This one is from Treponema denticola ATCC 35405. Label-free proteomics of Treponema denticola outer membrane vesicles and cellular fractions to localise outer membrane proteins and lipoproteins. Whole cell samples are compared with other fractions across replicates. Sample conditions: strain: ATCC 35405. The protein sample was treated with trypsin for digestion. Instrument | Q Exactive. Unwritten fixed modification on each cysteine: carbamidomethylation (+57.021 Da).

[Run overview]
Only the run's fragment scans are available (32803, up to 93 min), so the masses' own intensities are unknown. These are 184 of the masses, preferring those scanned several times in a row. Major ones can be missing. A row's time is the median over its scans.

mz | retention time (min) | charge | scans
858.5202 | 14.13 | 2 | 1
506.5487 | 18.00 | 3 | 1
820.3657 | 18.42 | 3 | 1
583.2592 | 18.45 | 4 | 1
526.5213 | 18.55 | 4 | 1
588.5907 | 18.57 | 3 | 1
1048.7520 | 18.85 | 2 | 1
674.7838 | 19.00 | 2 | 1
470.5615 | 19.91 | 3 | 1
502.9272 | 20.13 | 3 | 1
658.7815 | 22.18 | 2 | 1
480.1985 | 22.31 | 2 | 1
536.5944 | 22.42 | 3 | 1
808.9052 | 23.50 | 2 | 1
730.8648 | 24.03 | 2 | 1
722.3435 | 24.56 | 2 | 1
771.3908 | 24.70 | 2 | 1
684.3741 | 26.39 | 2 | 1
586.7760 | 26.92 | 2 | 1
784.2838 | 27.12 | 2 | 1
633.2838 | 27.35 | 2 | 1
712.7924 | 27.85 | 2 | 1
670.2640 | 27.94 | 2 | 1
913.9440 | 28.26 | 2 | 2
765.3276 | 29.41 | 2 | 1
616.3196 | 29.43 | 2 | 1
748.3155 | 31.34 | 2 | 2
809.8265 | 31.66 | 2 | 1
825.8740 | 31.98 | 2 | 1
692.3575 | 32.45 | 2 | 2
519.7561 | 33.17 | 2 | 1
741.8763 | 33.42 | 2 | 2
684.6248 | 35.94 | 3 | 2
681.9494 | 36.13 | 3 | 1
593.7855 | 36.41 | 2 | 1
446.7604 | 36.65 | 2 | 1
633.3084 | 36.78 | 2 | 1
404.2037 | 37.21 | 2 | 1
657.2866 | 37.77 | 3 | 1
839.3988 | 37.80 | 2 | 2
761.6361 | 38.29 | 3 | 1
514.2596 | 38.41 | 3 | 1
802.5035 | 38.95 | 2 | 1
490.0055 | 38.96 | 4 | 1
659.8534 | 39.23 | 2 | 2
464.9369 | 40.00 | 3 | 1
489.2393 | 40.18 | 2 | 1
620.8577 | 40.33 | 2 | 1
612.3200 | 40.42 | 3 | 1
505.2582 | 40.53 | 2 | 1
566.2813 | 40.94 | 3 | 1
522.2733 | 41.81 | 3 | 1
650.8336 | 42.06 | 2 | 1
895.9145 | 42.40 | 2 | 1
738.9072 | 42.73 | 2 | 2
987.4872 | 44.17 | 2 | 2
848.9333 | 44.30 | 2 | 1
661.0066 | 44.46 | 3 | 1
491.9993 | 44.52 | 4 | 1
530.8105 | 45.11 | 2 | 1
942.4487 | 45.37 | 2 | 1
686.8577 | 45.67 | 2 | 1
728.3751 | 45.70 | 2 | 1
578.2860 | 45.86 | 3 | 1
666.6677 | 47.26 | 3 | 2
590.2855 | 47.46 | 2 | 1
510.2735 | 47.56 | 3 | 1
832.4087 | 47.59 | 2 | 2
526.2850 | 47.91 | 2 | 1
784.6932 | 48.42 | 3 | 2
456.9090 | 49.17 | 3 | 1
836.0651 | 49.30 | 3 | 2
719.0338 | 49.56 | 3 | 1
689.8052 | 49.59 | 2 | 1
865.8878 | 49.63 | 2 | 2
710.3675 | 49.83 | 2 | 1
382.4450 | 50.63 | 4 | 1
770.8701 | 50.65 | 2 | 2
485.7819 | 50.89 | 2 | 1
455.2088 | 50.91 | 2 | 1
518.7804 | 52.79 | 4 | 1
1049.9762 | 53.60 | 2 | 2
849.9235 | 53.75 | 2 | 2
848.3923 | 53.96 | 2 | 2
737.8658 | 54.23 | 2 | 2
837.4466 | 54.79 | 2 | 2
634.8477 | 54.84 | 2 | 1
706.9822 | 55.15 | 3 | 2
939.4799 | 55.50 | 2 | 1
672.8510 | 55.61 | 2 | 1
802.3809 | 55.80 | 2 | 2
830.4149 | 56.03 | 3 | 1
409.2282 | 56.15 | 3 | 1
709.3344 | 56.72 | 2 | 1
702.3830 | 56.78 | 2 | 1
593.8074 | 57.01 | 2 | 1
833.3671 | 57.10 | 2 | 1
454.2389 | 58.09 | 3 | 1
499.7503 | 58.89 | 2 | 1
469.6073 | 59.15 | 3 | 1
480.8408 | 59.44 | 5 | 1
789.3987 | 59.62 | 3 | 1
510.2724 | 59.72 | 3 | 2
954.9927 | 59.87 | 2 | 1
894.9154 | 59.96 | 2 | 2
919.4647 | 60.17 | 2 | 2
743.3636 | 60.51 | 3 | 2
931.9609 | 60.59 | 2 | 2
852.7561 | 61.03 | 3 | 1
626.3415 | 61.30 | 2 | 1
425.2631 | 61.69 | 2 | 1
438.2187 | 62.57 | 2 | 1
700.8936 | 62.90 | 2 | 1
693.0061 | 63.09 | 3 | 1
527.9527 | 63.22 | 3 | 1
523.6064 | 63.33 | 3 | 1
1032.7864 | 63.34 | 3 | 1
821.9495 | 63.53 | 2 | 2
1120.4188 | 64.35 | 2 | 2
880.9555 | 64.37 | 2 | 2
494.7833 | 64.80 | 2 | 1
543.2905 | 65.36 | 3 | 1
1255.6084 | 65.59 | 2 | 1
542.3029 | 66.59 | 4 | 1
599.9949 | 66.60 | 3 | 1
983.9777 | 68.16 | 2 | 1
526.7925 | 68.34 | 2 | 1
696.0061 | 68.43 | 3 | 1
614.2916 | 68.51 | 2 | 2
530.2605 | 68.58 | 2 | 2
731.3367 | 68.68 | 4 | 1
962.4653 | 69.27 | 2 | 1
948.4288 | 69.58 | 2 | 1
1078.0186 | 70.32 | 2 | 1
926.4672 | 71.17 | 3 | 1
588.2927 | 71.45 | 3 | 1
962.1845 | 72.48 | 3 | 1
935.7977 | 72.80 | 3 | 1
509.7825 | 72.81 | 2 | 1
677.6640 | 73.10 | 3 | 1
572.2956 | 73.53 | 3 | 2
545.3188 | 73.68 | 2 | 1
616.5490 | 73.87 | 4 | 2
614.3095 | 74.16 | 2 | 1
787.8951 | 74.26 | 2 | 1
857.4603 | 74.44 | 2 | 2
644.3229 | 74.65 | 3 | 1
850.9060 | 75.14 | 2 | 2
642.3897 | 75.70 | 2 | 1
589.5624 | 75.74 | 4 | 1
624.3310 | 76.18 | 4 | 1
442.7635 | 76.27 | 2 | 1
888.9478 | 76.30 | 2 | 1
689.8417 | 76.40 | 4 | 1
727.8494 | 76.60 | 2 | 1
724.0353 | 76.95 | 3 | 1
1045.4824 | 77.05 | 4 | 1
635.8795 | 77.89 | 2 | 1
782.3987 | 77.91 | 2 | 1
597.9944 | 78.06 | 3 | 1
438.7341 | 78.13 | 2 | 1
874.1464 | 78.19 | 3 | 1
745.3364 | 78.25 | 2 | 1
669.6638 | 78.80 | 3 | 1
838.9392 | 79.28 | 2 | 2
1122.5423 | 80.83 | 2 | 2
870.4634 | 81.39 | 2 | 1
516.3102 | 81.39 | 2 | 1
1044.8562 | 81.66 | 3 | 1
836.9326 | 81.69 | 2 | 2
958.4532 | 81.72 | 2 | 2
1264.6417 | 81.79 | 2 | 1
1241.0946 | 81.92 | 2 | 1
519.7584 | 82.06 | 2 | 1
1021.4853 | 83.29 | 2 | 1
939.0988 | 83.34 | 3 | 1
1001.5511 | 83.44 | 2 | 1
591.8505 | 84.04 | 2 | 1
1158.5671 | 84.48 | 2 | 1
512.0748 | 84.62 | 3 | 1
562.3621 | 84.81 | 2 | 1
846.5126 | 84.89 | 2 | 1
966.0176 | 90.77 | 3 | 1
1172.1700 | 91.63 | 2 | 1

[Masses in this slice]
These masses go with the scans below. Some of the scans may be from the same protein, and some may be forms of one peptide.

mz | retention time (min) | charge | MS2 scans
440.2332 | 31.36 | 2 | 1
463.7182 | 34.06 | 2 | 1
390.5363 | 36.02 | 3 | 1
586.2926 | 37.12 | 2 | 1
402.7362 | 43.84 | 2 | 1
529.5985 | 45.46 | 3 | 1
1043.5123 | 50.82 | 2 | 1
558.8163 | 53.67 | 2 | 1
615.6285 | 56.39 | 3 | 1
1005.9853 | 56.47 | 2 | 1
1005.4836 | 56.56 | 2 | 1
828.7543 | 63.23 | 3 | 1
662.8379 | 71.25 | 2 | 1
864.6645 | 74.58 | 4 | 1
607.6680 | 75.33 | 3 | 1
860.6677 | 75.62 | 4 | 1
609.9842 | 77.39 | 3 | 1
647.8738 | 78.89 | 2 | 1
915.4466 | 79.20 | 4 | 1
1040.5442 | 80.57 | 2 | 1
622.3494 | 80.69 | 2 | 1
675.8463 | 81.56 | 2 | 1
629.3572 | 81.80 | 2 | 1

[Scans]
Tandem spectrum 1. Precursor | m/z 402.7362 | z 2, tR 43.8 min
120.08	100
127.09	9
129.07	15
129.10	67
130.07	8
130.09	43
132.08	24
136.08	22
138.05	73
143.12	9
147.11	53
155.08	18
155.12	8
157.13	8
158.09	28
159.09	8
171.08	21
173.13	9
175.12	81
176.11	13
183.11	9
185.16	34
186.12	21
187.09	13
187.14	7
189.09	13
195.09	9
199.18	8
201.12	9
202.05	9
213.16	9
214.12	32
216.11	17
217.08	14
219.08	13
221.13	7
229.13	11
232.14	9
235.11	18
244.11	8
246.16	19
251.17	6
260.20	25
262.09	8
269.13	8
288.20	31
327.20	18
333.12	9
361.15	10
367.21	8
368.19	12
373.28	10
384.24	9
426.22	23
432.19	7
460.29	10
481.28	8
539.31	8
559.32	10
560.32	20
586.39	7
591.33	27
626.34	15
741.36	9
Interpreted peaks: 147.11 is y1 +K; 260.20 is y2 +I; 373.28 is y3 +I; 586.39 is y5 +NV; 219.08 is b2 +AM[Oxidation]; 333.12 is b3 +N; 432.19 is b4 +V; 129.10 is y1-H2O; 130.09 is y1-NH3; 155.08 is b2-CH4SO; 269.13 is b3-CH4SO; 368.19 is b4-CH4SO; 481.28 is b5-CH4SO
Peptide candidates:
- AM[Oxidation]NVIIK (probable)
Source protein: Cytosol non-specific dipeptidase (TDE_2228, Q73KJ0)

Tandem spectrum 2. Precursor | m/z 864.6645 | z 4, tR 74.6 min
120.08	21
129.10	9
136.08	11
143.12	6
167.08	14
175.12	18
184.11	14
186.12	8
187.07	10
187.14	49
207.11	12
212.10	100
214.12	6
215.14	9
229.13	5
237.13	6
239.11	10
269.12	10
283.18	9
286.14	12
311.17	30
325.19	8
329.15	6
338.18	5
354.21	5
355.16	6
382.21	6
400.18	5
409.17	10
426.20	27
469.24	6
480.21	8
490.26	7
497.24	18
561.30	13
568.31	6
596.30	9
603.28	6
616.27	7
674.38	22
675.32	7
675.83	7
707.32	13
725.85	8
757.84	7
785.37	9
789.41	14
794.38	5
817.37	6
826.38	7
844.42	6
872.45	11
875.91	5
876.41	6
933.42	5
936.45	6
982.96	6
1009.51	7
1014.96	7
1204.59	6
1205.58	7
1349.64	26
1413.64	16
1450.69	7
Interpreted peaks: 175.12 is y1 +R; 490.26 is y4 +SVE; 561.30 is y5 +A; 674.38 is y6 +I; 789.41 is y7 +D; 936.45 is y8 +M[Oxidation]; 1413.64 is y12; 707.32 is y12++; 757.84 is y13++ +T; 826.38 is y14++ +H; 875.91 is y15++ +V; 933.42 is y16++ +D; 1014.96 is y17++ +Y; 215.14 is b2 +TL; 872.45 is y8-CH4SO; 1009.51 is y9-CH4SO; 1349.64 is y12-CH4SO; 675.32 is y12-CH4SO++; 1450.69 is y13-CH4SO; 725.85 is y13-CH4SO++; 794.38 is y14-CH4SO++; 817.37 is y14-H2O++; 982.96 is y17-CH4SO++; 187.14 is a2; 269.12 is int GPN; 286.14 is int VDA; 311.17 is int PNV; 325.19 is int LPN; 329.15 is int NVD; 338.18 is int VHT; 382.21 is int GPNL; 400.18 is int NVDA; 426.20 is int PNVD; 497.24 is int PNVDA; 596.30 is int PNVDAV; 603.28 is int PNLYD; 120.08 is imm F; 136.08 is imm Y; 675.83 is y12-CH4SO++ M+1; 876.41 is y15++ M+1
Peptide candidates:
- TLPNVDAVSFGPNLYDVHTPNEHM[Oxidation]DIASVER as its M+2 isotope (possible)
- TLPN[Deamidated]VDAVSFGPNLYDVHTPNEHM[Oxidation]DIASVER as its M+1 isotope (unlikely)
- TLPNVDAVSFGPN[Deamidated]LYDVHTPNEHM[Oxidation]DIASVER as its M+1 isotope (unlikely)
Either deamidation, or the instrument picked a heavier isotope.
Source protein: Cytosol non-specific dipeptidase (TDE_2228, Q73KJ0)

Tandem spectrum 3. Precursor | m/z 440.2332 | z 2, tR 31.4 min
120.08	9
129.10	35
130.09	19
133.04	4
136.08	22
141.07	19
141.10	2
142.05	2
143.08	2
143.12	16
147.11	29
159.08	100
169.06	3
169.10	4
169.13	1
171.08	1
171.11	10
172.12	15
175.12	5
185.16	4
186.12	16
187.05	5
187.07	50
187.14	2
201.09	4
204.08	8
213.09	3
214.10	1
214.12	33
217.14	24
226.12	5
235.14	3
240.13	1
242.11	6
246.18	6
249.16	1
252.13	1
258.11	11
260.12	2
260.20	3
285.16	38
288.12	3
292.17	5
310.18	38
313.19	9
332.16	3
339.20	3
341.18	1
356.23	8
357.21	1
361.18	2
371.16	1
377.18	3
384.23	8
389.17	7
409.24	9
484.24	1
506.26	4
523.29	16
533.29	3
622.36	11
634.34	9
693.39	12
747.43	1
Interpreted peaks: 147.11 is y1 +K; 310.18 is y2 +Y; 409.24 is y3 +V; 523.29 is y4 +N; 622.36 is y5 +V; 693.39 is y6 +A; 187.07 is b2 +DA; 258.11 is b3 +A; 129.10 is y1-H2O; 130.09 is y1-NH3; 292.17 is y2-H2O; 506.26 is y4-NH3; 169.06 is b2-H2O; 159.08 is a2; 143.08 is int AA; 143.12 is int AV-CO; 171.11 is int AV; 186.12 is int VN-CO; 214.12 is int VN; 285.16 is int AVN; 313.19 is int VNV; 377.18 is int NVY; 384.23 is int AVNV; 136.08 is imm Y
Peptide candidates:
- DAAVNVYK (confident)
Source protein: Cytosol non-specific dipeptidase (TDE_2228, Q73KJ0)

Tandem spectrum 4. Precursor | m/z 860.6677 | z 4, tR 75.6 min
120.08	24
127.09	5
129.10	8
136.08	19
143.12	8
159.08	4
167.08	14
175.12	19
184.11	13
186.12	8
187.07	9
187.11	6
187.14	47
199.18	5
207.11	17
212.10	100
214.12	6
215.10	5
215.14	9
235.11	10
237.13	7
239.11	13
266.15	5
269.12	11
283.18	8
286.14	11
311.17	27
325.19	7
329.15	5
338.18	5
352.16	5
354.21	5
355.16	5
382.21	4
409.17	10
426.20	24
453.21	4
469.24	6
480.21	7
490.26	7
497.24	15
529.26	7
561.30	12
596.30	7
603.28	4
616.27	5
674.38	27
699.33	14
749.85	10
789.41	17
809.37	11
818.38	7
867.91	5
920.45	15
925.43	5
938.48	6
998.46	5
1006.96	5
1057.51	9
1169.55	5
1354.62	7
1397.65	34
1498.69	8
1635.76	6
Interpreted peaks: 175.12 is y1 +R; 490.26 is y4 +SVE; 561.30 is y5 +A; 674.38 is y6 +I; 789.41 is y7 +D; 920.45 is y8 +M; 1057.51 is y9 +H; 529.26 is y9++; 1397.65 is y12 +PNE; 699.33 is y12++; 1498.69 is y13 +T; 749.85 is y13++; 1635.76 is y14 +H; 818.38 is y14++; 867.91 is y15++ +V; 925.43 is y16++ +D; 1006.96 is y17++ +Y; 215.14 is b2 +TL; 809.37 is y14-H2O++; 187.14 is a2; 159.08 is int AS; 184.11 is int PN-CO; 186.12 is int NV-CO; 187.07 is int DA; 187.11 is int VS; 207.11 is int SF-CO; 212.10 is int PN; 214.12 is int NV; 215.10 is int VD; 235.11 is int SF; 237.13 is int VH; 239.11 is int HT; 269.12 is int GPN; 286.14 is int VDA; 311.17 is int PNV; 325.19 is int LPN; 329.15 is int NVD; 338.18 is int VHT; 352.16 is int DVH; 382.21 is int GPNL; 426.20 is int PNVD; 453.21 is int DVHT; 497.24 is int PNVDA; 596.30 is int PNVDAV; 603.28 is int PNLYD; 120.08 is imm F; 136.08 is imm Y
Peptide candidates:
- TLPNVDAVSFGPNLYDVHTPNEHMDIASVER as its M+2 isotope (probable)
Source protein: Cytosol non-specific dipeptidase (TDE_2228, Q73KJ0)

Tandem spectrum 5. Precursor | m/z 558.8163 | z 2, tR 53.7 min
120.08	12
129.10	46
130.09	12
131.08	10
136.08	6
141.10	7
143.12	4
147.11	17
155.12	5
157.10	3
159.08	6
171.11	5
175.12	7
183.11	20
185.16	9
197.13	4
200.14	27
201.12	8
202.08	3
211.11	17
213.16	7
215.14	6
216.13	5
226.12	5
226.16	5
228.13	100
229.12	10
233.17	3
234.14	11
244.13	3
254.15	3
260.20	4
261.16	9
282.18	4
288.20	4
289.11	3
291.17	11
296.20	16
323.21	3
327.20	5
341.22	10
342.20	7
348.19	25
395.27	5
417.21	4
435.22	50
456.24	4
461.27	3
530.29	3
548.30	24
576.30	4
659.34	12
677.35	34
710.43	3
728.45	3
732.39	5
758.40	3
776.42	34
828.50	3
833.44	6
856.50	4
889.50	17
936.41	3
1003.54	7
Interpreted peaks: 147.11 is y1 +K; 234.14 is y2 +S; 291.17 is y3 +G; 348.19 is y4 +G; 435.22 is y5 +S; 548.30 is y6 +I; 677.35 is y7 +E; 776.42 is y8 +V; 889.50 is y9 +I; 1003.54 is y10 +N; 228.13 is b2 +IN; 341.22 is b3 +I; 129.10 is y1-H2O; 130.09 is y1-NH3; 216.13 is y2-H2O; 417.21 is y5-H2O; 530.29 is y6-H2O; 659.34 is y7-H2O; 758.40 is y8-H2O; 211.11 is b2-NH3; 323.21 is b3-H2O; 200.14 is a2; 183.11 is int IS-H2O; 185.16 is int IV-CO; 201.12 is int IS; 202.08 is int SGG; 213.16 is int IV; 229.12 is int VE; 289.11 is int SGGS; 327.20 is int NIV; 342.20 is int IVE; 456.24 is int NIVE
Peptide candidates:
- INIVEISGGSK (confident)
Source protein: Cytosol non-specific dipeptidase (TDE_2228, Q73KJ0)

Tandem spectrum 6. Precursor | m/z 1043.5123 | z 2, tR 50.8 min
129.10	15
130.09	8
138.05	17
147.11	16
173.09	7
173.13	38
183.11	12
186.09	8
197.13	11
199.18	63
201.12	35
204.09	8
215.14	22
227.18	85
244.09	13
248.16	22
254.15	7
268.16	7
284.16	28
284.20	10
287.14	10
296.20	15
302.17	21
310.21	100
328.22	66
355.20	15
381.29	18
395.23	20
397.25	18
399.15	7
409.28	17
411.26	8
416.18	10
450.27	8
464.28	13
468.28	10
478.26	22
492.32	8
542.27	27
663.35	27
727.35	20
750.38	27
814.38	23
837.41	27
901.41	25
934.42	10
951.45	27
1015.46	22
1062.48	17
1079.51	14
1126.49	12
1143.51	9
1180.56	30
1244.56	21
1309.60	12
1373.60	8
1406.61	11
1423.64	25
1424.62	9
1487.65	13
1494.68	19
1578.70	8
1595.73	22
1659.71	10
Interpreted peaks: 147.11 is y1 +K; 248.16 is y2 +T; 395.23 is y3 +F; 542.27 is y4 +M[Oxidation]; 727.35 is y6 +GQ; 814.38 is y7 +S; 901.41 is y8 +S; 1015.46 is y9 +N; 1143.51 is y10 +Q; 1244.56 is y11 +T; 1373.60 is y12 +E; 1487.65 is y13 +N; 227.18 is b2 +LL; 328.22 is b3 +T; 129.10 is y1-H2O; 130.09 is y1-NH3; 478.26 is y4-CH4SO; 663.35 is y6-CH4SO; 750.38 is y7-CH4SO; 837.41 is y8-CH4SO; 951.45 is y9-CH4SO; 1079.51 is y10-CH4SO; 1126.49 is y10-NH3; 1180.56 is y11-CH4SO; 1309.60 is y12-CH4SO; 1423.64 is y13-CH4SO; 1494.68 is y14-CH4SO; 1595.73 is y15-CH4SO; 310.21 is b3-H2O; 409.28 is b4-H2O; 199.18 is a2; 173.09 is int TA; 173.13 is int TV-CO; 183.11 is int TV-H2O; 186.09 is int AN; 197.13 is int LT-H2O; 201.12 is int TV; 215.14 is int LT; 244.09 is int NE; 284.16 is int TVT-H2O; 287.14 is int TAN; 302.17 is int TVT; 416.18 is int TANE
Peptide candidates:
- LLTVTANETQNSSGQM[Oxidation]FTK (confident)
Source protein: Cytosol non-specific dipeptidase (TDE_2228, Q73KJ0)

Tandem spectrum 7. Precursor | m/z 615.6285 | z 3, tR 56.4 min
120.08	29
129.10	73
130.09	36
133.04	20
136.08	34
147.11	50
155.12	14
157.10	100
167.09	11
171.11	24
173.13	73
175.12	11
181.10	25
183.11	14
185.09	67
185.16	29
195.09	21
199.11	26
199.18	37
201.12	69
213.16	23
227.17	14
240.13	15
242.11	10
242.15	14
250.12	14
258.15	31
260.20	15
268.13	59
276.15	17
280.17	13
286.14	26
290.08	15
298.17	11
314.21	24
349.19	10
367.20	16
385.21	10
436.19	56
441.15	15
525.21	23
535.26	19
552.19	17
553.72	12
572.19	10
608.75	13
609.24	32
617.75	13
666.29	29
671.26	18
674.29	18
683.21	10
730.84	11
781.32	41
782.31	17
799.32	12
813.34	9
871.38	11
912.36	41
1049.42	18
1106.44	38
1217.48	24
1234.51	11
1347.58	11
Interpreted peaks: 147.11 is y1 +K; 276.15 is y2 +E; 436.19 is y3 +C; 535.26 is y4 +V; 268.13 is y4++; 666.29 is y5 +M; 781.32 is y6 +D; 912.36 is y7 +M; 1049.42 is y8 +H; 525.21 is y8++; 1106.44 is y9 +G; 553.72 is y9++; 1234.51 is y10 +Q; 617.75 is y10++; 1347.58 is y11 +I; 674.29 is y11++; 730.84 is y12++ +I; 185.09 is b2 +SP; 286.14 is b3 +T; 385.21 is b4 +V; 129.10 is y1-H2O; 130.09 is y1-NH3; 1217.48 is y10-NH3; 608.75 is y10-H2O++; 609.24 is y10-NH3++; 367.20 is b4-H2O; 157.10 is a2; 258.15 is a3; 167.09 is int GH-CO; 171.11 is int PT-CO; 173.13 is int TV-CO; 181.10 is int PT-H2O; 183.11 is int TV-H2O; 185.16 is int VI-CO; 195.09 is int GH; 199.11 is int PT; 199.18 is int II-CO; 201.12 is int TV; 213.16 is int VI; 227.17 is int II; 242.15 is int IQ; 280.17 is int PTV-H2O; 290.08 is int CE; 298.17 is int PTV; 314.21 is int TVI; 441.15 is int GHMD; 133.04 is imm C(cam)
Peptide candidates:
- SPTVIIQGHMDMVCEK (confident)
Source protein: Cytosol non-specific dipeptidase (TDE_2228, Q73KJ0)

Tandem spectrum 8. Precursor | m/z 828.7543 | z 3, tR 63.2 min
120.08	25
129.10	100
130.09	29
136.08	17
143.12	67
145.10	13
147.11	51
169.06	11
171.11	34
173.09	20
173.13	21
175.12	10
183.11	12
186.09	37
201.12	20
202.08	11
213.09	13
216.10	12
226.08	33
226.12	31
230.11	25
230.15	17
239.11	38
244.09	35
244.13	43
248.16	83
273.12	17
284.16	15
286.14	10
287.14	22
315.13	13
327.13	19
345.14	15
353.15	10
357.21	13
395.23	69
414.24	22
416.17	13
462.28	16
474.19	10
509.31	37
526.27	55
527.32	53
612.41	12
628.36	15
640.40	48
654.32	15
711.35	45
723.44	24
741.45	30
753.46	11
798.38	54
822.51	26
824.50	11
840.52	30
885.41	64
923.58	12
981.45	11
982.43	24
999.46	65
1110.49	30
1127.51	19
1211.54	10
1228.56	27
Interpreted peaks: 147.11 is y1 +K; 248.16 is y2 +T; 395.23 is y3 +F; 526.27 is y4 +M; 654.32 is y5 +Q; 711.35 is y6 +G; 798.38 is y7 +S; 885.41 is y8 +S; 999.46 is y9 +N; 1127.51 is y10 +Q; 1228.56 is y11 +T; 171.11 is b2 +AV; 286.14 is b3 +D; 414.24 is b4 +K; 527.32 is b5 +L; 640.40 is b6 +L; 741.45 is b7 +T; 840.52 is b8 +V; 129.10 is y1-H2O; 130.09 is y1-NH3; 230.15 is y2-H2O; 981.45 is y9-H2O; 982.43 is y9-NH3; 1110.49 is y10-NH3; 1211.54 is y11-NH3; 509.31 is b5-H2O; 723.44 is b7-H2O; 822.51 is b8-H2O; 462.28 is b9-H2O++; 143.12 is a2; 612.41 is a6; 145.10 is int TA-CO; 173.09 is int TA; 173.13 is int TV-CO; 183.11 is int TV-H2O; 186.09 is int AN; 201.12 is int TV; 202.08 is int NS; 216.10 is int NE-CO; 226.08 is int NE-H2O; 230.11 is int TQ; 244.09 is int NE; 244.13 is int DK; 273.12 is int SGQ; 287.14 is int TAN; 315.13 is int ANE; 327.13 is int NET-H2O; 345.14 is int NET; 357.21 is int DKL; 416.17 is int TANE; 120.08 is imm F
Peptide candidates:
- AVDKLLTVTANETQNSSGQMFTK as its M+1 isotope (confident)
Source protein: Cytosol non-specific dipeptidase (TDE_2228, Q73KJ0)

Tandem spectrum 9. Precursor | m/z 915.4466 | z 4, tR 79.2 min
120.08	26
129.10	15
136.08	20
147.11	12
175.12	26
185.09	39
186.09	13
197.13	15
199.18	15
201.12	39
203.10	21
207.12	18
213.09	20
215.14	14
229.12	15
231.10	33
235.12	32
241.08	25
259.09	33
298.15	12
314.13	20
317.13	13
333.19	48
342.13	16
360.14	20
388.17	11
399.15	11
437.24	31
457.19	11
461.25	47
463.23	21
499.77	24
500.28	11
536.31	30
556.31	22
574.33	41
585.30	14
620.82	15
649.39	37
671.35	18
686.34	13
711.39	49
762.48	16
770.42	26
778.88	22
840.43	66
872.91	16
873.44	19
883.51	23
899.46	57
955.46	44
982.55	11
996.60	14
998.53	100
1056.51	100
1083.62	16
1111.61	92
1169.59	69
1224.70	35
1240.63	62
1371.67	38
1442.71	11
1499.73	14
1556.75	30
Interpreted peaks: 175.12 is y1 +R; 333.19 is y3 +GT; 461.25 is y4 +Q; 574.33 is y5 +L; 711.39 is y6 +H; 840.43 is y7 +E; 955.46 is y8 +D; 1056.51 is y9 +T; 1169.59 is y10 +L; 585.30 is y10++; 1240.63 is y11 +A; 620.82 is y11++; 1371.67 is y12 +M; 686.34 is y12++; 1442.71 is y13 +A; 1499.73 is y14 +G; 1556.75 is y15 +G; 778.88 is y15++; 872.91 is y17++ +GM; 229.12 is b2 +DI; 463.23 is b4 +PH; 770.42 is b7 +PPL; 899.46 is b8 +E; 998.53 is b9 +V; 499.77 is b9++; 1111.61 is b10 +L; 556.31 is b10++; 1224.70 is b11 +I; 201.12 is a2; 1083.62 is a10; 185.09 is int TT-H2O; 186.09 is int QG; 197.13 is int IT-H2O; 203.10 is int TT; 207.12 is int PH-CO; 213.09 is int TE-H2O; 215.14 is int IT; 231.10 is int TE; 235.12 is int PH; 241.08 is int EE-H2O; 259.09 is int EE; 317.13 is int MGGA; 342.13 is int TEE-H2O; 360.14 is int TEE; 437.24 is int PPLE; 536.31 is int PPLEV; 649.39 is int PPLEVL; 671.35 is int PHPPLE
Peptide candidates:
- DIPHPPLEVLITTEEETGMGGAMALTDEHLQGTR (confident)
Source protein: Cytosol non-specific dipeptidase (TDE_2228, Q73KJ0)

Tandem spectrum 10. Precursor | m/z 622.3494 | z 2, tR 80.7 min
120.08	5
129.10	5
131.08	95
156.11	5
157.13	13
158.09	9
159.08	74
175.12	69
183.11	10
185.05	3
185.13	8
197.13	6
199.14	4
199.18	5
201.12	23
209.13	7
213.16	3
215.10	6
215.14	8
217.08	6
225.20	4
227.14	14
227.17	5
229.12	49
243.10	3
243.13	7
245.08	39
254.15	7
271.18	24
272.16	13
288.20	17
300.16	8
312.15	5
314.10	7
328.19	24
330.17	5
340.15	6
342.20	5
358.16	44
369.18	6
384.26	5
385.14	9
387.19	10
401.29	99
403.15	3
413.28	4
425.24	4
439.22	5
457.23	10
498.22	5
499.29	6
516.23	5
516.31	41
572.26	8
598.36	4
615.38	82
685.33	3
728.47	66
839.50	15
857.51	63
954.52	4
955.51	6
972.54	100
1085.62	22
Interpreted peaks: 175.12 is y1 +R; 288.20 is y2 +L; 401.29 is y3 +I; 516.31 is y4 +D; 615.38 is y5 +V; 728.47 is y6 +I; 857.51 is y7 +E; 972.54 is y8 +D; 1085.62 is y9 +L; 159.08 is b2 +SA; 272.16 is b3 +L; 387.19 is b4 +D; 516.23 is b5 +E; 158.09 is y1-NH3; 271.18 is y2-NH3; 384.26 is y3-NH3; 499.29 is y4-NH3; 598.36 is y5-NH3; 839.50 is y7-H2O; 954.52 is y8-H2O; 955.51 is y8-NH3; 254.15 is b3-H2O; 369.18 is b4-H2O; 498.22 is b5-H2O; 131.08 is a2; 157.13 is int AL-CO; 185.13 is int AL; 199.18 is int IL-CO; 201.12 is int LD-CO; 213.16 is int IV; 215.10 is int VD; 215.14 is int EI-CO; 217.08 is int DE-CO; 227.17 is int IL; 229.12 is int LD; 243.13 is int EI; 245.08 is int DE; 300.16 is int ALD; 328.19 is int IVD; 340.15 is int LDE-H2O; 342.20 is int EIV; 358.16 is int LDE; 457.23 is int DEIV
Peptide candidates:
- SALDEIVDILR (confident)
Source protein: Cytosol non-specific dipeptidase (TDE_2228, Q73KJ0)

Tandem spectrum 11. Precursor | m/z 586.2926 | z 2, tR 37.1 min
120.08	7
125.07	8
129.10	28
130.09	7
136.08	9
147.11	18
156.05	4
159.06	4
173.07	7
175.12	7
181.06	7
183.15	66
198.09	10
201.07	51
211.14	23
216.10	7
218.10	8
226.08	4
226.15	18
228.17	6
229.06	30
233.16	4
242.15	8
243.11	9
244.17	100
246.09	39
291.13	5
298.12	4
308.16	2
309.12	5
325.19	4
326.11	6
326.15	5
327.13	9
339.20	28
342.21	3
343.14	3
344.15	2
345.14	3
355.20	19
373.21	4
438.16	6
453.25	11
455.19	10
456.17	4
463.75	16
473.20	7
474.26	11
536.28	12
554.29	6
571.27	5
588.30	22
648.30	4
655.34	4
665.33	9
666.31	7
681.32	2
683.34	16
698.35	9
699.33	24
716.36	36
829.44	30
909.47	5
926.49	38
Interpreted peaks: 147.11 is y1 +K; 244.17 is y2 +P; 373.21 is y3 +E; 474.26 is y4 +T; 588.30 is y5 +N; 716.36 is y6 +Q; 829.44 is y7 +L; 926.49 is y8 +P; 463.75 is y8++; 246.09 is b2 +MN; 343.14 is b3 +P; 129.10 is y1-H2O; 130.09 is y1-NH3; 226.15 is y2-H2O; 355.20 is y3-H2O; 571.27 is y5-NH3; 698.35 is y6-H2O; 699.33 is y6-NH3; 909.47 is y8-NH3; 229.06 is b2-NH3; 326.11 is b3-NH3; 218.10 is a2; 183.15 is int PL-CO; 198.09 is int NT-H2O; 211.14 is int PL; 216.10 is int NT; 242.15 is int LQ; 243.11 is int QN; 325.19 is int NPL; 326.15 is int QNT-H2O; 327.13 is int NTE-H2O; 339.20 is int PLQ; 344.15 is int QNT; 345.14 is int NTE; 453.25 is int NPLQ; 473.20 is int QNTE; 554.29 is int PLQNT; 683.34 is int PLQNTE
Peptide candidates:
- MNPLQNTEPK (confident)
Source protein: Cytosol non-specific dipeptidase (TDE_2228, Q73KJ0)

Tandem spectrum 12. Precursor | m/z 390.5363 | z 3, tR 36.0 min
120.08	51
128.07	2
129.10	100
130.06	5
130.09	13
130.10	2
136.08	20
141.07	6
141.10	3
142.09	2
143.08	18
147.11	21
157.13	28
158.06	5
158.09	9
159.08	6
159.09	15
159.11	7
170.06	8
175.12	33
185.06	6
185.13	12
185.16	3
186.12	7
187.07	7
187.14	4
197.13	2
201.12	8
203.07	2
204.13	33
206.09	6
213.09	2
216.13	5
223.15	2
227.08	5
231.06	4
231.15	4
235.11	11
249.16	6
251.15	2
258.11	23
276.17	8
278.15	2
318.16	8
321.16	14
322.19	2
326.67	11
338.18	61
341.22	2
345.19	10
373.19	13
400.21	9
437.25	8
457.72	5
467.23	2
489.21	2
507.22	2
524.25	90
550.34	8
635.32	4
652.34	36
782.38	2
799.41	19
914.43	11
Interpreted peaks: 175.12 is y1 +R; 338.18 is y2 +Y; 467.23 is y3 +E; 524.25 is y4 +G; 652.34 is y5 +K; 326.67 is y5++; 799.41 is y6 +F; 400.21 is y6++; 914.43 is y7 +D; 457.72 is y7++; 185.13 is b2 +LA; 158.09 is y1-NH3; 321.16 is y2-NH3; 507.22 is y4-NH3; 635.32 is y5-NH3; 318.16 is y5-NH3++; 782.38 is y6-NH3; 157.13 is a2; 143.08 is int AA; 159.08 is int AD-CO; 186.12 is int KG; 187.07 is int AD; 258.11 is int AAD; 276.17 is int FK; 120.08 is imm F; 136.08 is imm Y
Peptide candidates:
- LAADFKGEYR (confident)
Source protein: Cytosol non-specific dipeptidase (TDE_2228, Q73KJ0)

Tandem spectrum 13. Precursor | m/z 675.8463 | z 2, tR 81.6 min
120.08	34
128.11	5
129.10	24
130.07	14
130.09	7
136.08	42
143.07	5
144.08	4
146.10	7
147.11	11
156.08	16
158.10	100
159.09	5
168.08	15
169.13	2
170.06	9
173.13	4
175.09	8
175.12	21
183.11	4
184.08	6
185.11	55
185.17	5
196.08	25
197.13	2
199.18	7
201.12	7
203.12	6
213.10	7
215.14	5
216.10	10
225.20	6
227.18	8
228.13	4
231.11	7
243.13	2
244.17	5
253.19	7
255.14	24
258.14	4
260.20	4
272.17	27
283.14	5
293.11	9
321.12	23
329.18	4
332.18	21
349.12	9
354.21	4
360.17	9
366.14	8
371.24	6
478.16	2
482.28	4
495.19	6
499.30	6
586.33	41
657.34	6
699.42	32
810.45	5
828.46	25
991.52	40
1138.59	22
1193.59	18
Interpreted peaks: 175.12 is y1 +R; 272.17 is y2 +P; 371.24 is y3 +V; 499.30 is y4 +Q; 586.33 is y5 +S; 699.42 is y6 +I; 828.46 is y7 +E; 991.52 is y8 +Y; 1138.59 is y9 +F; 213.10 is b1 +[Delta:H(2)C(2)]-W; 360.17 is b2 +F; 255.14 is y2-NH3; 354.21 is y3-NH3; 482.28 is y4-NH3; 810.45 is y7-H2O; 185.11 is a1; 332.18 is a2; 169.13 is int VP-CO; 173.13 is int IS-CO; 183.11 is int IS-H2O; 197.13 is int VP; 201.12 is int IS; 215.14 is int EI-CO; 216.10 is int SQ; 228.13 is int QV; 243.13 is int EI; 293.11 is int YE; 329.18 is int ISQ; 120.08 is imm F; 136.08 is imm Y; 159.09 is imm W
Peptide candidates:
- [Delta:H(2)C(2)]-WFYEISQVPR (probable)
Source protein: Cytosol non-specific dipeptidase (TDE_2228, Q73KJ0)

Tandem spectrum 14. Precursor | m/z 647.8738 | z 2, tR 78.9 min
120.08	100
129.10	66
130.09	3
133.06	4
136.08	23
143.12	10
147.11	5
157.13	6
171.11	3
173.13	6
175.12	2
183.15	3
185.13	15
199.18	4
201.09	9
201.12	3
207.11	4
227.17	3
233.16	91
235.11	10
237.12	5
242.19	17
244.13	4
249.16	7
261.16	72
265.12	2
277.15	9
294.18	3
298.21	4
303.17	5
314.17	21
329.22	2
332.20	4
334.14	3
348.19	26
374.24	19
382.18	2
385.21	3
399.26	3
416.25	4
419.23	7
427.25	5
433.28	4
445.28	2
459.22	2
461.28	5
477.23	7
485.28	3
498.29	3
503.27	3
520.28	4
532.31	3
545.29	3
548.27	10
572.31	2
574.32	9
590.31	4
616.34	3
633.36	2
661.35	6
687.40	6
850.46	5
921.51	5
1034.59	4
Interpreted peaks: 133.06 is y1 +N; 503.27 is y4 +ELK; 574.32 is y5 +A; 687.40 is y6 +L; 850.46 is y7 +Y; 261.16 is b2 +FL; 374.24 is b3 +L; 445.28 is b4 +A; 921.51 is b8; 1034.59 is b9 +L; 244.13 is y2-NH3; 485.28 is y4-H2O; 233.16 is a2; 157.13 is int LA-CO; 185.13 is int LA; 199.18 is int LL-CO; 201.09 is int AE; 207.11 is int AY-CO; 227.17 is int LL; 235.11 is int AY; 242.19 is int LK; 249.16 is int YL-CO; 277.15 is int YL; 298.21 is int LLA; 314.17 is int LAE; 348.19 is int LAY; 419.23 is int AYLA; 427.25 is int LAEL; 461.28 is int LLAY; 477.23 is int YLAE; 120.08 is imm F; 136.08 is imm Y
Peptide candidates:
- FLLAYLAELKN (confident)
Source protein: Cytosol non-specific dipeptidase (TDE_2228, Q73KJ0)

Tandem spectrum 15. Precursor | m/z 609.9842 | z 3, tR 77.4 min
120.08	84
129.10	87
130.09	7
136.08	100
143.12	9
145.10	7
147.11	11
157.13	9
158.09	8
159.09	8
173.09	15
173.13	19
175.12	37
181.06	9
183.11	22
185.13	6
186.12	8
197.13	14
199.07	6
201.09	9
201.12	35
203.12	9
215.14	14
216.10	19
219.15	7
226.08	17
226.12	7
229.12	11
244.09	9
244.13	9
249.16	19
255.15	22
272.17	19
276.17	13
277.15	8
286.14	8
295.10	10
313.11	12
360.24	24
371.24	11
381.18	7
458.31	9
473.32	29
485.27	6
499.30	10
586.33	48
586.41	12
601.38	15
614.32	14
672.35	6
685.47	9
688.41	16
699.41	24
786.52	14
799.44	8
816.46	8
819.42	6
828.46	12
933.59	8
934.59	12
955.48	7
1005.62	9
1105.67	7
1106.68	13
Against scan 13, the neutral mass is about 477.25 Da heavier. Recurring here: scan 13's y1, y2, y3, y4, y5, y6 and y7.
Interpreted peaks: 175.12 is y1 +R; 272.17 is y2 +P; 371.24 is y3 +V; 186.12 is y3++; 499.30 is y4 +Q; 586.33 is y5 +S; 699.41 is y6 +I; 828.46 is y7 +E; 229.12 is b2 +EV; 158.09 is y1-NH3; 255.15 is y2-NH3; 244.13 is b4-NH3++; 672.35 is b5-H2O; 819.42 is b6-H2O; 201.12 is a2; 197.13 is int VP; 216.10 is int SQ; 276.17 is int FK; 120.08 is imm F; 136.08 is imm Y; 159.09 is imm W
Peptide candidates:
- EVFKWFYEISQVPR (confident)
Source protein: Cytosol non-specific dipeptidase (TDE_2228, Q73KJ0)
Likely interfering peptide: ENSLYLTAFTVIGIRK (3+, m/z 609.01): 147.11 is y1; 244.09 is b2; 473.32 is y4; 586.41 is y5; 685.47 is y6; 786.52 is y7; 933.59 is y8; 1105.67 is y10

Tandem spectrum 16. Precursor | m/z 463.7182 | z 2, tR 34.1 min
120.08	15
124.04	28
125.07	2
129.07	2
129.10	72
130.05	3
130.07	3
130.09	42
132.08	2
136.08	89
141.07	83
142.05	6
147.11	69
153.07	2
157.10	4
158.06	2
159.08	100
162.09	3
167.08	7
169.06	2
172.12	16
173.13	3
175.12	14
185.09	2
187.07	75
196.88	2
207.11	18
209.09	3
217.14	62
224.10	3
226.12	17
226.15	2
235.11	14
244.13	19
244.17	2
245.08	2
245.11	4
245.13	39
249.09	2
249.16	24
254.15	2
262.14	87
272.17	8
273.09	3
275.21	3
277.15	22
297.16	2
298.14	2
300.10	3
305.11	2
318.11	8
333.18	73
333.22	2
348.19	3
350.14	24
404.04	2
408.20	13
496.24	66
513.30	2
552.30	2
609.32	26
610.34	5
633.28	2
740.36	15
Interpreted peaks: 147.11 is y1 +K; 262.14 is y2 +D; 333.18 is y3 +A; 496.24 is y4 +Y; 609.32 is y5 +L; 740.36 is y6 +M; 187.07 is b2 +GE; 318.11 is b3 +M; 129.10 is y1-H2O; 130.09 is y1-NH3; 244.13 is y2-H2O; 245.11 is y2-NH3; 169.06 is b2-H2O; 300.10 is b3-H2O; 159.08 is a2; 207.11 is int YA-CO; 217.14 is int ML-CO; 235.11 is int YA; 245.13 is int ML; 249.16 is int LY-CO; 277.15 is int LY; 348.19 is int LYA; 350.14 is int YAD; 408.20 is int MLY; 136.08 is imm Y
Peptide candidates:
- GEMLYADK (confident)
Source protein: Cytosol non-specific dipeptidase (TDE_2228, Q73KJ0)

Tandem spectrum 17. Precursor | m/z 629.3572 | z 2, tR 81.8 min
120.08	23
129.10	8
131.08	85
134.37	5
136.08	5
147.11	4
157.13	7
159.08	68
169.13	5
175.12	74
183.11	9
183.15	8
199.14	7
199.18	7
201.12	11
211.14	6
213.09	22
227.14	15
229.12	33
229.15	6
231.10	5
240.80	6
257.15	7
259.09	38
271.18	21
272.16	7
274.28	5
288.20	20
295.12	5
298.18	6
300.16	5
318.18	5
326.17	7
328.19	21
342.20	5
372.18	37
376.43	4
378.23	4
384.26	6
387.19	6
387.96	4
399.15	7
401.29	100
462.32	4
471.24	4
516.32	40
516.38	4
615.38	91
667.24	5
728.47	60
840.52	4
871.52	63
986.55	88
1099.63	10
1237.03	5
Against scan 10, the neutral mass is about 14.02 Da heavier. Shared peaks include that scan's b3, b4, y1, y2, y3, y4, y5 and y6. Moved by the same mass: that scan's y7 to 871.52, y8 to 986.55, y9 to 1099.63.
Interpreted peaks: 175.12 is y1 +R; 288.20 is y2 +L; 401.29 is y3 +I; 516.32 is y4 +D; 615.38 is y5 +V; 728.47 is y6 +I; 871.52 is y7 +E[Methyl]; 986.55 is y8 +D; 1099.63 is y9 +L; 159.08 is b2 +SA; 272.16 is b3 +L; 387.19 is b4 +D; 271.18 is y2-NH3; 384.26 is y3-NH3; 131.08 is a2; 201.12 is int LD-CO; 229.12 is int LD; 229.15 is int E[Methyl]I-CO; 231.10 is int DE[Methyl]-CO; 257.15 is int E[Methyl]I; 259.09 is int DE[Methyl]; 300.16 is int ALD; 328.19 is int IVD; 342.20 is int DIL; 372.18 is int LDE[Methyl]
Peptide candidates:
- SALDE[Methyl]IVDILR (probable)
Source protein: Cytosol non-specific dipeptidase (TDE_2228, Q73KJ0)

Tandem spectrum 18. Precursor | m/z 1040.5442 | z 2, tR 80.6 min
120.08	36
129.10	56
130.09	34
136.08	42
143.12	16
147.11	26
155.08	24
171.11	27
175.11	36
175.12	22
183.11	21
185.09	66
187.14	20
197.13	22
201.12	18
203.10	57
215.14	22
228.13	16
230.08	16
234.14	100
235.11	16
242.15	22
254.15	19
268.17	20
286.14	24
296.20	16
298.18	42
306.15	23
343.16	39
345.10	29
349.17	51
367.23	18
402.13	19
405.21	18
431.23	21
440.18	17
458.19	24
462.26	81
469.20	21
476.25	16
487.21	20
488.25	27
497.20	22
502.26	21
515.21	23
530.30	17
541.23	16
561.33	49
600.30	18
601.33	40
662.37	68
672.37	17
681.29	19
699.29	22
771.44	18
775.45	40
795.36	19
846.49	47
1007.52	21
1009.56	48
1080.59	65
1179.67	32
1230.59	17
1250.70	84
Interpreted peaks: 147.11 is y1 +K; 234.14 is y2 +S; 349.17 is y3 +D; 462.26 is y4 +L; 561.33 is y5 +V; 662.37 is y6 +T; 775.45 is y7 +L; 846.49 is y8 +A; 1009.56 is y9 +Y; 1080.59 is y10 +A; 1179.67 is y11 +V; 1250.70 is y12 +A; 203.10 is b2 +TT; 129.10 is y1-H2O; 130.09 is y1-NH3; 185.09 is b2-H2O; 298.18 is b3-H2O; 699.29 is b8-H2O; 175.11 is a2; 143.12 is int LG-CO; 171.11 is int LG; 183.11 is int TV-H2O; 187.14 is int TL-CO; 197.13 is int TL-H2O; 201.12 is int TV; 215.14 is int TL; 228.13 is int LGG; 230.08 is int GGD; 235.11 is int AY; 242.15 is int GIA; 286.14 is int DGI; 306.15 is int AYA; 343.16 is int LGGD; 345.10 is int GGDD; 405.21 is int AVAY; 136.08 is imm Y
Peptide candidates:
- TTLGGDDGIAVAYALTVLDSK (confident)
Source protein: Cytosol non-specific dipeptidase (TDE_2228, Q73KJ0)

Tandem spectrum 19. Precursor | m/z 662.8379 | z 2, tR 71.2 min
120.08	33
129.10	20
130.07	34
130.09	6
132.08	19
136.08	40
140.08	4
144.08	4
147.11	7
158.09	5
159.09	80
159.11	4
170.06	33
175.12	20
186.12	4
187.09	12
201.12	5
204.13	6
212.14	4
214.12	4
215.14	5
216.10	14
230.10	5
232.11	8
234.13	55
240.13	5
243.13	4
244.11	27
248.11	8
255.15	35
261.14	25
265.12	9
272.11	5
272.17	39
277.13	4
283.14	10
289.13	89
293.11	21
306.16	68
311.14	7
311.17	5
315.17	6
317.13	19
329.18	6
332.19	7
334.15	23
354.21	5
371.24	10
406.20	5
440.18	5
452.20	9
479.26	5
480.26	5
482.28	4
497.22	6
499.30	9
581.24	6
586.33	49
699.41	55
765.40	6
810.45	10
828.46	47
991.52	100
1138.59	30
Against scan 13, this peptide measures about 26.02 Da lighter. Shared peaks include that scan's y2, y3, y4, y5, y6, y7, y8 and y9. Moved by the same mass: scan 13's b2 to 334.15.
Interpreted peaks: 175.12 is y1 +R; 272.17 is y2 +P; 371.24 is y3 +V; 499.30 is y4 +Q; 586.33 is y5 +S; 699.41 is y6 +I; 828.46 is y7 +E; 991.52 is y8 +Y; 1138.59 is y9 +F; 334.15 is b2 +WF; 497.22 is b3 +Y; 158.09 is y1-NH3; 255.15 is y2-NH3; 354.21 is y3-NH3; 482.28 is y4-NH3; 810.45 is y7-H2O; 306.16 is a2; 201.12 is int IS; 215.14 is int EI-CO; 216.10 is int SQ; 243.13 is int EI; 265.12 is int YE-CO; 283.14 is int FY-CO; 293.11 is int YE; 311.14 is int FY; 311.17 is int ISQ-H2O; 315.17 is int SQV; 329.18 is int ISQ; 406.20 is int YEI; 440.18 is int FYE; 120.08 is imm F; 136.08 is imm Y; 159.09 is imm W
Peptide candidates:
- WFYEISQVPR (confident)
Source protein: Cytosol non-specific dipeptidase (TDE_2228, Q73KJ0)

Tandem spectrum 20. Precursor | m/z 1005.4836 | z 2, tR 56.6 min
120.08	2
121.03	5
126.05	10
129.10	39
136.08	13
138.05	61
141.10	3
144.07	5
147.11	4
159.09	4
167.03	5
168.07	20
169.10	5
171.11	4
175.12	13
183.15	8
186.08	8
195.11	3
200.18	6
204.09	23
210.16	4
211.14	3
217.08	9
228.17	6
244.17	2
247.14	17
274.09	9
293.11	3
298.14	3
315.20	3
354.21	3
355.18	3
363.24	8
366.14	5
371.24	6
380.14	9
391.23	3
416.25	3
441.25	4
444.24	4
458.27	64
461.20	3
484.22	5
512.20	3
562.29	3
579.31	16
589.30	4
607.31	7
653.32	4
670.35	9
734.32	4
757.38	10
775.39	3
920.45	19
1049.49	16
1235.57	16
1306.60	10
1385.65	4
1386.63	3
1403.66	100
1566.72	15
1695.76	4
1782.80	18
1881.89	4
Interpreted peaks: 175.12 is y1 +R; 371.24 is y3 +PV; 458.27 is y4 +S; 670.35 is y6 +PD; 757.38 is y7 +S; 920.45 is y8 +Y; 1049.49 is y9 +E; 1235.57 is y10 +W; 1306.60 is y11 +A; 1403.66 is y12 +P; 1566.72 is y13 +Y; 1695.76 is y14 +E; 1782.80 is y15 +S; 228.17 is b2 +KV; 315.20 is b3 +S; 444.24 is b4 +E; 607.31 is b5 +Y; 775.39 is b7 +PA; 354.21 is y3-NH3; 441.25 is y4-NH3; 653.32 is y6-NH3; 1385.65 is y12-H2O; 1386.63 is y12-NH3; 210.16 is b2-H2O; 211.14 is b2-NH3; 589.30 is b5-H2O; 200.18 is a2; 416.25 is a4; 579.31 is a5; 141.10 is int PA-CO; 169.10 is int PA; 217.08 is int SE; 293.11 is int EY; 355.18 is int PAW; 380.14 is int SEY; 461.20 is int EYPA; 484.22 is int PAWE; 734.32 is int PAWEYS; 136.08 is imm Y; 159.09 is imm W
Peptide candidates:
- KVSEYPAWEYSPDSPVR (confident)
Source protein: Cytosol non-specific dipeptidase (TDE_2228, Q73KJ0)

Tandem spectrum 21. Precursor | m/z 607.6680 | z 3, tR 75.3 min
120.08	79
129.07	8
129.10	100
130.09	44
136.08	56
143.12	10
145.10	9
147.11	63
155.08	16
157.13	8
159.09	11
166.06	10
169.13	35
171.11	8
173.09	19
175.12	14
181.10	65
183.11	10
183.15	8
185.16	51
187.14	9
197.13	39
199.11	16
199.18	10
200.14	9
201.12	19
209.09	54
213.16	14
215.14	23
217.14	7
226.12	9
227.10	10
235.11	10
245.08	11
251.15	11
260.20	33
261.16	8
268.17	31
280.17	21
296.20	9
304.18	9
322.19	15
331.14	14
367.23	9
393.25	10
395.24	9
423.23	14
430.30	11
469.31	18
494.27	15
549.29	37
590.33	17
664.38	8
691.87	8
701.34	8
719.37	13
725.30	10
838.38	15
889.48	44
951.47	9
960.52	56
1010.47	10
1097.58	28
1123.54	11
Interpreted peaks: 147.11 is y1 +K; 260.20 is y2 +L; 187.14 is y3++ +L; 430.30 is y4 +G; 590.33 is y5 +C; 719.37 is y6 +E; 889.48 is y8 +GL; 960.52 is y9 +A; 1097.58 is y10 +H; 549.29 is y10++; 691.87 is y13++ +TAI; 227.10 is b2 +EP; 129.10 is y1-H2O; 130.09 is y1-NH3; 209.09 is b2-H2O; 199.11 is a2; 322.19 is int AIH; 331.14 is int CGL; 423.23 is int TAIH
Peptide candidates:
- EPVITAIHAGLECGLLK (confident)
Source protein: Cytosol non-specific dipeptidase (TDE_2228, Q73KJ0)

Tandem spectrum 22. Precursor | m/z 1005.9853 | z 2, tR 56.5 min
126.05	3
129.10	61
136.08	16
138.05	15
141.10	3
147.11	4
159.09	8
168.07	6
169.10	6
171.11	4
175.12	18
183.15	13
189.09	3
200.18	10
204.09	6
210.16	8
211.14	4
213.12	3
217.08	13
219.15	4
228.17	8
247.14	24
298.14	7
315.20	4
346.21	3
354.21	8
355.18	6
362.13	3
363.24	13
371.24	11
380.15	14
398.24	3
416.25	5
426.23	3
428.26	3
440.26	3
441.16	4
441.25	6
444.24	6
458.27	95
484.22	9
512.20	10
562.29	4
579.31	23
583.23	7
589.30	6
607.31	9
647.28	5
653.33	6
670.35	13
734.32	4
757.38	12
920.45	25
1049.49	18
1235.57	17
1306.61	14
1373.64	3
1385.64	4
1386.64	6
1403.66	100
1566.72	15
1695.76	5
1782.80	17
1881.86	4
Interpreted peaks: 175.12 is y1 +R; 371.24 is y3 +PV; 458.27 is y4 +S; 670.35 is y6 +PD; 757.38 is y7 +S; 920.45 is y8 +Y; 1049.49 is y9 +E; 1235.57 is y10 +W; 1306.61 is y11 +A; 1403.66 is y12 +P; 1566.72 is y13 +Y; 1695.76 is y14 +E; 1782.80 is y15 +S; 1881.86 is y16 +V; 228.17 is b2 +KV; 315.20 is b3 +S; 444.24 is b4 +E; 607.31 is b5 +Y; 354.21 is y3-NH3; 440.26 is y4-H2O; 441.25 is y4-NH3; 653.33 is y6-NH3; 1385.64 is y12-H2O; 1386.64 is y12-NH3; 210.16 is b2-H2O; 211.14 is b2-NH3; 426.23 is b4-H2O; 589.30 is b5-H2O; 200.18 is a2; 416.25 is a4; 579.31 is a5; 141.10 is int PA-CO; 169.10 is int PA; 189.09 is int SE-CO; 217.08 is int SE; 355.18 is int PAW; 362.13 is int SEY-H2O; 380.15 is int SEY; 484.22 is int PAWE; 647.28 is int PAWEY; 734.32 is int PAWEYS; 136.08 is imm Y; 159.09 is imm W
Peptide candidates:
- KVSEYPAWEYSPDSPVR as its M+1 isotope (confident)
Source protein: Cytosol non-specific dipeptidase (TDE_2228, Q73KJ0)

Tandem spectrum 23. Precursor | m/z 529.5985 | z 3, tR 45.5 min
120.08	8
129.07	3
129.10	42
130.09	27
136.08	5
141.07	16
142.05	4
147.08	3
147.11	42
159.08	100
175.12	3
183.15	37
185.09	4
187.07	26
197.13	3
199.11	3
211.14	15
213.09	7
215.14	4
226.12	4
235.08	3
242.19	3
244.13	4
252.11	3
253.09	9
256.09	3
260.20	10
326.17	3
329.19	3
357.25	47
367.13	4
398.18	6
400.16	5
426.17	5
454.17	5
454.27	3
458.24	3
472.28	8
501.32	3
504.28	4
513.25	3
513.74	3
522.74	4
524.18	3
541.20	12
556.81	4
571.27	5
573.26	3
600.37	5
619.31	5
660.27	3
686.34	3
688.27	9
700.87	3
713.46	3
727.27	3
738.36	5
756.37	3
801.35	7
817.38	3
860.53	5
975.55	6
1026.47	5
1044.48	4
Interpreted peaks: 147.11 is y1 +K; 260.20 is y2 +I; 357.25 is y3 +P; 472.28 is y4 +D; 600.37 is y5 +K; 713.46 is y6 +L; 860.53 is y7 +F; 975.55 is y8 +D; 556.81 is y9++ +H; 700.87 is y12++ +SSN; 187.07 is b2 +DA; 727.27 is b7; 129.10 is y1-H2O; 130.09 is y1-NH3; 242.19 is y2-H2O; 454.27 is y4-H2O; 256.09 is b3-H2O; 159.08 is a2; 183.15 is int PI-CO; 185.09 is int DP-CO; 211.14 is int PI; 213.09 is int DP; 244.13 is int KD; 252.11 is int NH; 253.09 is int HD; 326.17 is int DPI; 400.16 is int HDF; 426.17 is int SSNH; 454.17 is int SNHD; 504.28 is int DFLK; 513.25 is int HDFL; 120.08 is imm F
Peptide candidates:
- DASSNHDFLKDPIK (confident)
Source protein: Cytosol non-specific dipeptidase (TDE_2228, Q73KJ0)

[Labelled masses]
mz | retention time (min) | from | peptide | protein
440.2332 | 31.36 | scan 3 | DAAVNVYK | Cytosol non-specific dipeptidase (Q73KJ0)
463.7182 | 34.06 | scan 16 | GEMLYADK | Cytosol non-specific dipeptidase (Q73KJ0)
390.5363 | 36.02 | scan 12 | LAADFKGEYR | Cytosol non-specific dipeptidase (Q73KJ0)
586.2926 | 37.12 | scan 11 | MNPLQNTEPK | Cytosol non-specific dipeptidase (Q73KJ0)
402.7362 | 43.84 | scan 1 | AM[Oxidation]NVIIK | Cytosol non-specific dipeptidase (Q73KJ0)
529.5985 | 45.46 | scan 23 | DASSNHDFLKDPIK | Cytosol non-specific dipeptidase (Q73KJ0)
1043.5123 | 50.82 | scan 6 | LLTVTANETQNSSGQM[Oxidation]FTK | Cytosol non-specific dipeptidase (Q73KJ0)
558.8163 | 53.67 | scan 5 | INIVEISGGSK | Cytosol non-specific dipeptidase (Q73KJ0)
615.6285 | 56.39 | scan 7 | SPTVIIQGHMDMVCEK | Cytosol non-specific dipeptidase (Q73KJ0)
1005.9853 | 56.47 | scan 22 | KVSEYPAWEYSPDSPVR as its M+1 isotope | Cytosol non-specific dipeptidase (Q73KJ0)
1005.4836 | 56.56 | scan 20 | KVSEYPAWEYSPDSPVR | Cytosol non-specific dipeptidase (Q73KJ0)
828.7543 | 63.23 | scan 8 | AVDKLLTVTANETQNSSGQMFTK as its M+1 isotope | Cytosol non-specific dipeptidase (Q73KJ0)
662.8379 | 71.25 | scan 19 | WFYEISQVPR | Cytosol non-specific dipeptidase (Q73KJ0)
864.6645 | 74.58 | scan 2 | TLPNVDAVSFGPNLYDVHTPNEHM[Oxidation]DIASVER as its M+2 isotope (uncertain) | Cytosol non-specific dipeptidase (Q73KJ0)
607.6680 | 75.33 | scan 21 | EPVITAIHAGLECGLLK | Cytosol non-specific dipeptidase (Q73KJ0)
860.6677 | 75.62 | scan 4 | TLPNVDAVSFGPNLYDVHTPNEHMDIASVER as its M+2 isotope | Cytosol non-specific dipeptidase (Q73KJ0)
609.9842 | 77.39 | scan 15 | EVFKWFYEISQVPR | Cytosol non-specific dipeptidase (Q73KJ0)
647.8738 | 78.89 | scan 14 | FLLAYLAELKN | Cytosol non-specific dipeptidase (Q73KJ0)
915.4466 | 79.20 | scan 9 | DIPHPPLEVLITTEEETGMGGAMALTDEHLQGTR | Cytosol non-specific dipeptidase (Q73KJ0)
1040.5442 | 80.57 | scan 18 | TTLGGDDGIAVAYALTVLDSK | Cytosol non-specific dipeptidase (Q73KJ0)
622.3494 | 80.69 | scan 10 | SALDEIVDILR | Cytosol non-specific dipeptidase (Q73KJ0)
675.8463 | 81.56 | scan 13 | [Delta:H(2)C(2)]-WFYEISQVPR | Cytosol non-specific dipeptidase (Q73KJ0)
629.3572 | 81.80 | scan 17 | SALDE[Methyl]IVDILR | Cytosol non-specific dipeptidase (Q73KJ0)

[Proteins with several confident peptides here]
- Scans 1, 2, 3, 4, 5, 6, 7, 8, 9, 10, 11, 12, 13, 14, 15, 16, 17, 18, 19, 20, 21, 22 and 23: 19 peptides of Cytosol non-specific dipeptidase (TDE_2228, Q73KJ0). These scans cover residues 1-24, 52-58, 68-97, 102-164, 242-252, 279-311, 367-377, 389-413, 419-435, 437-467 and 471-481 of its 481 residues.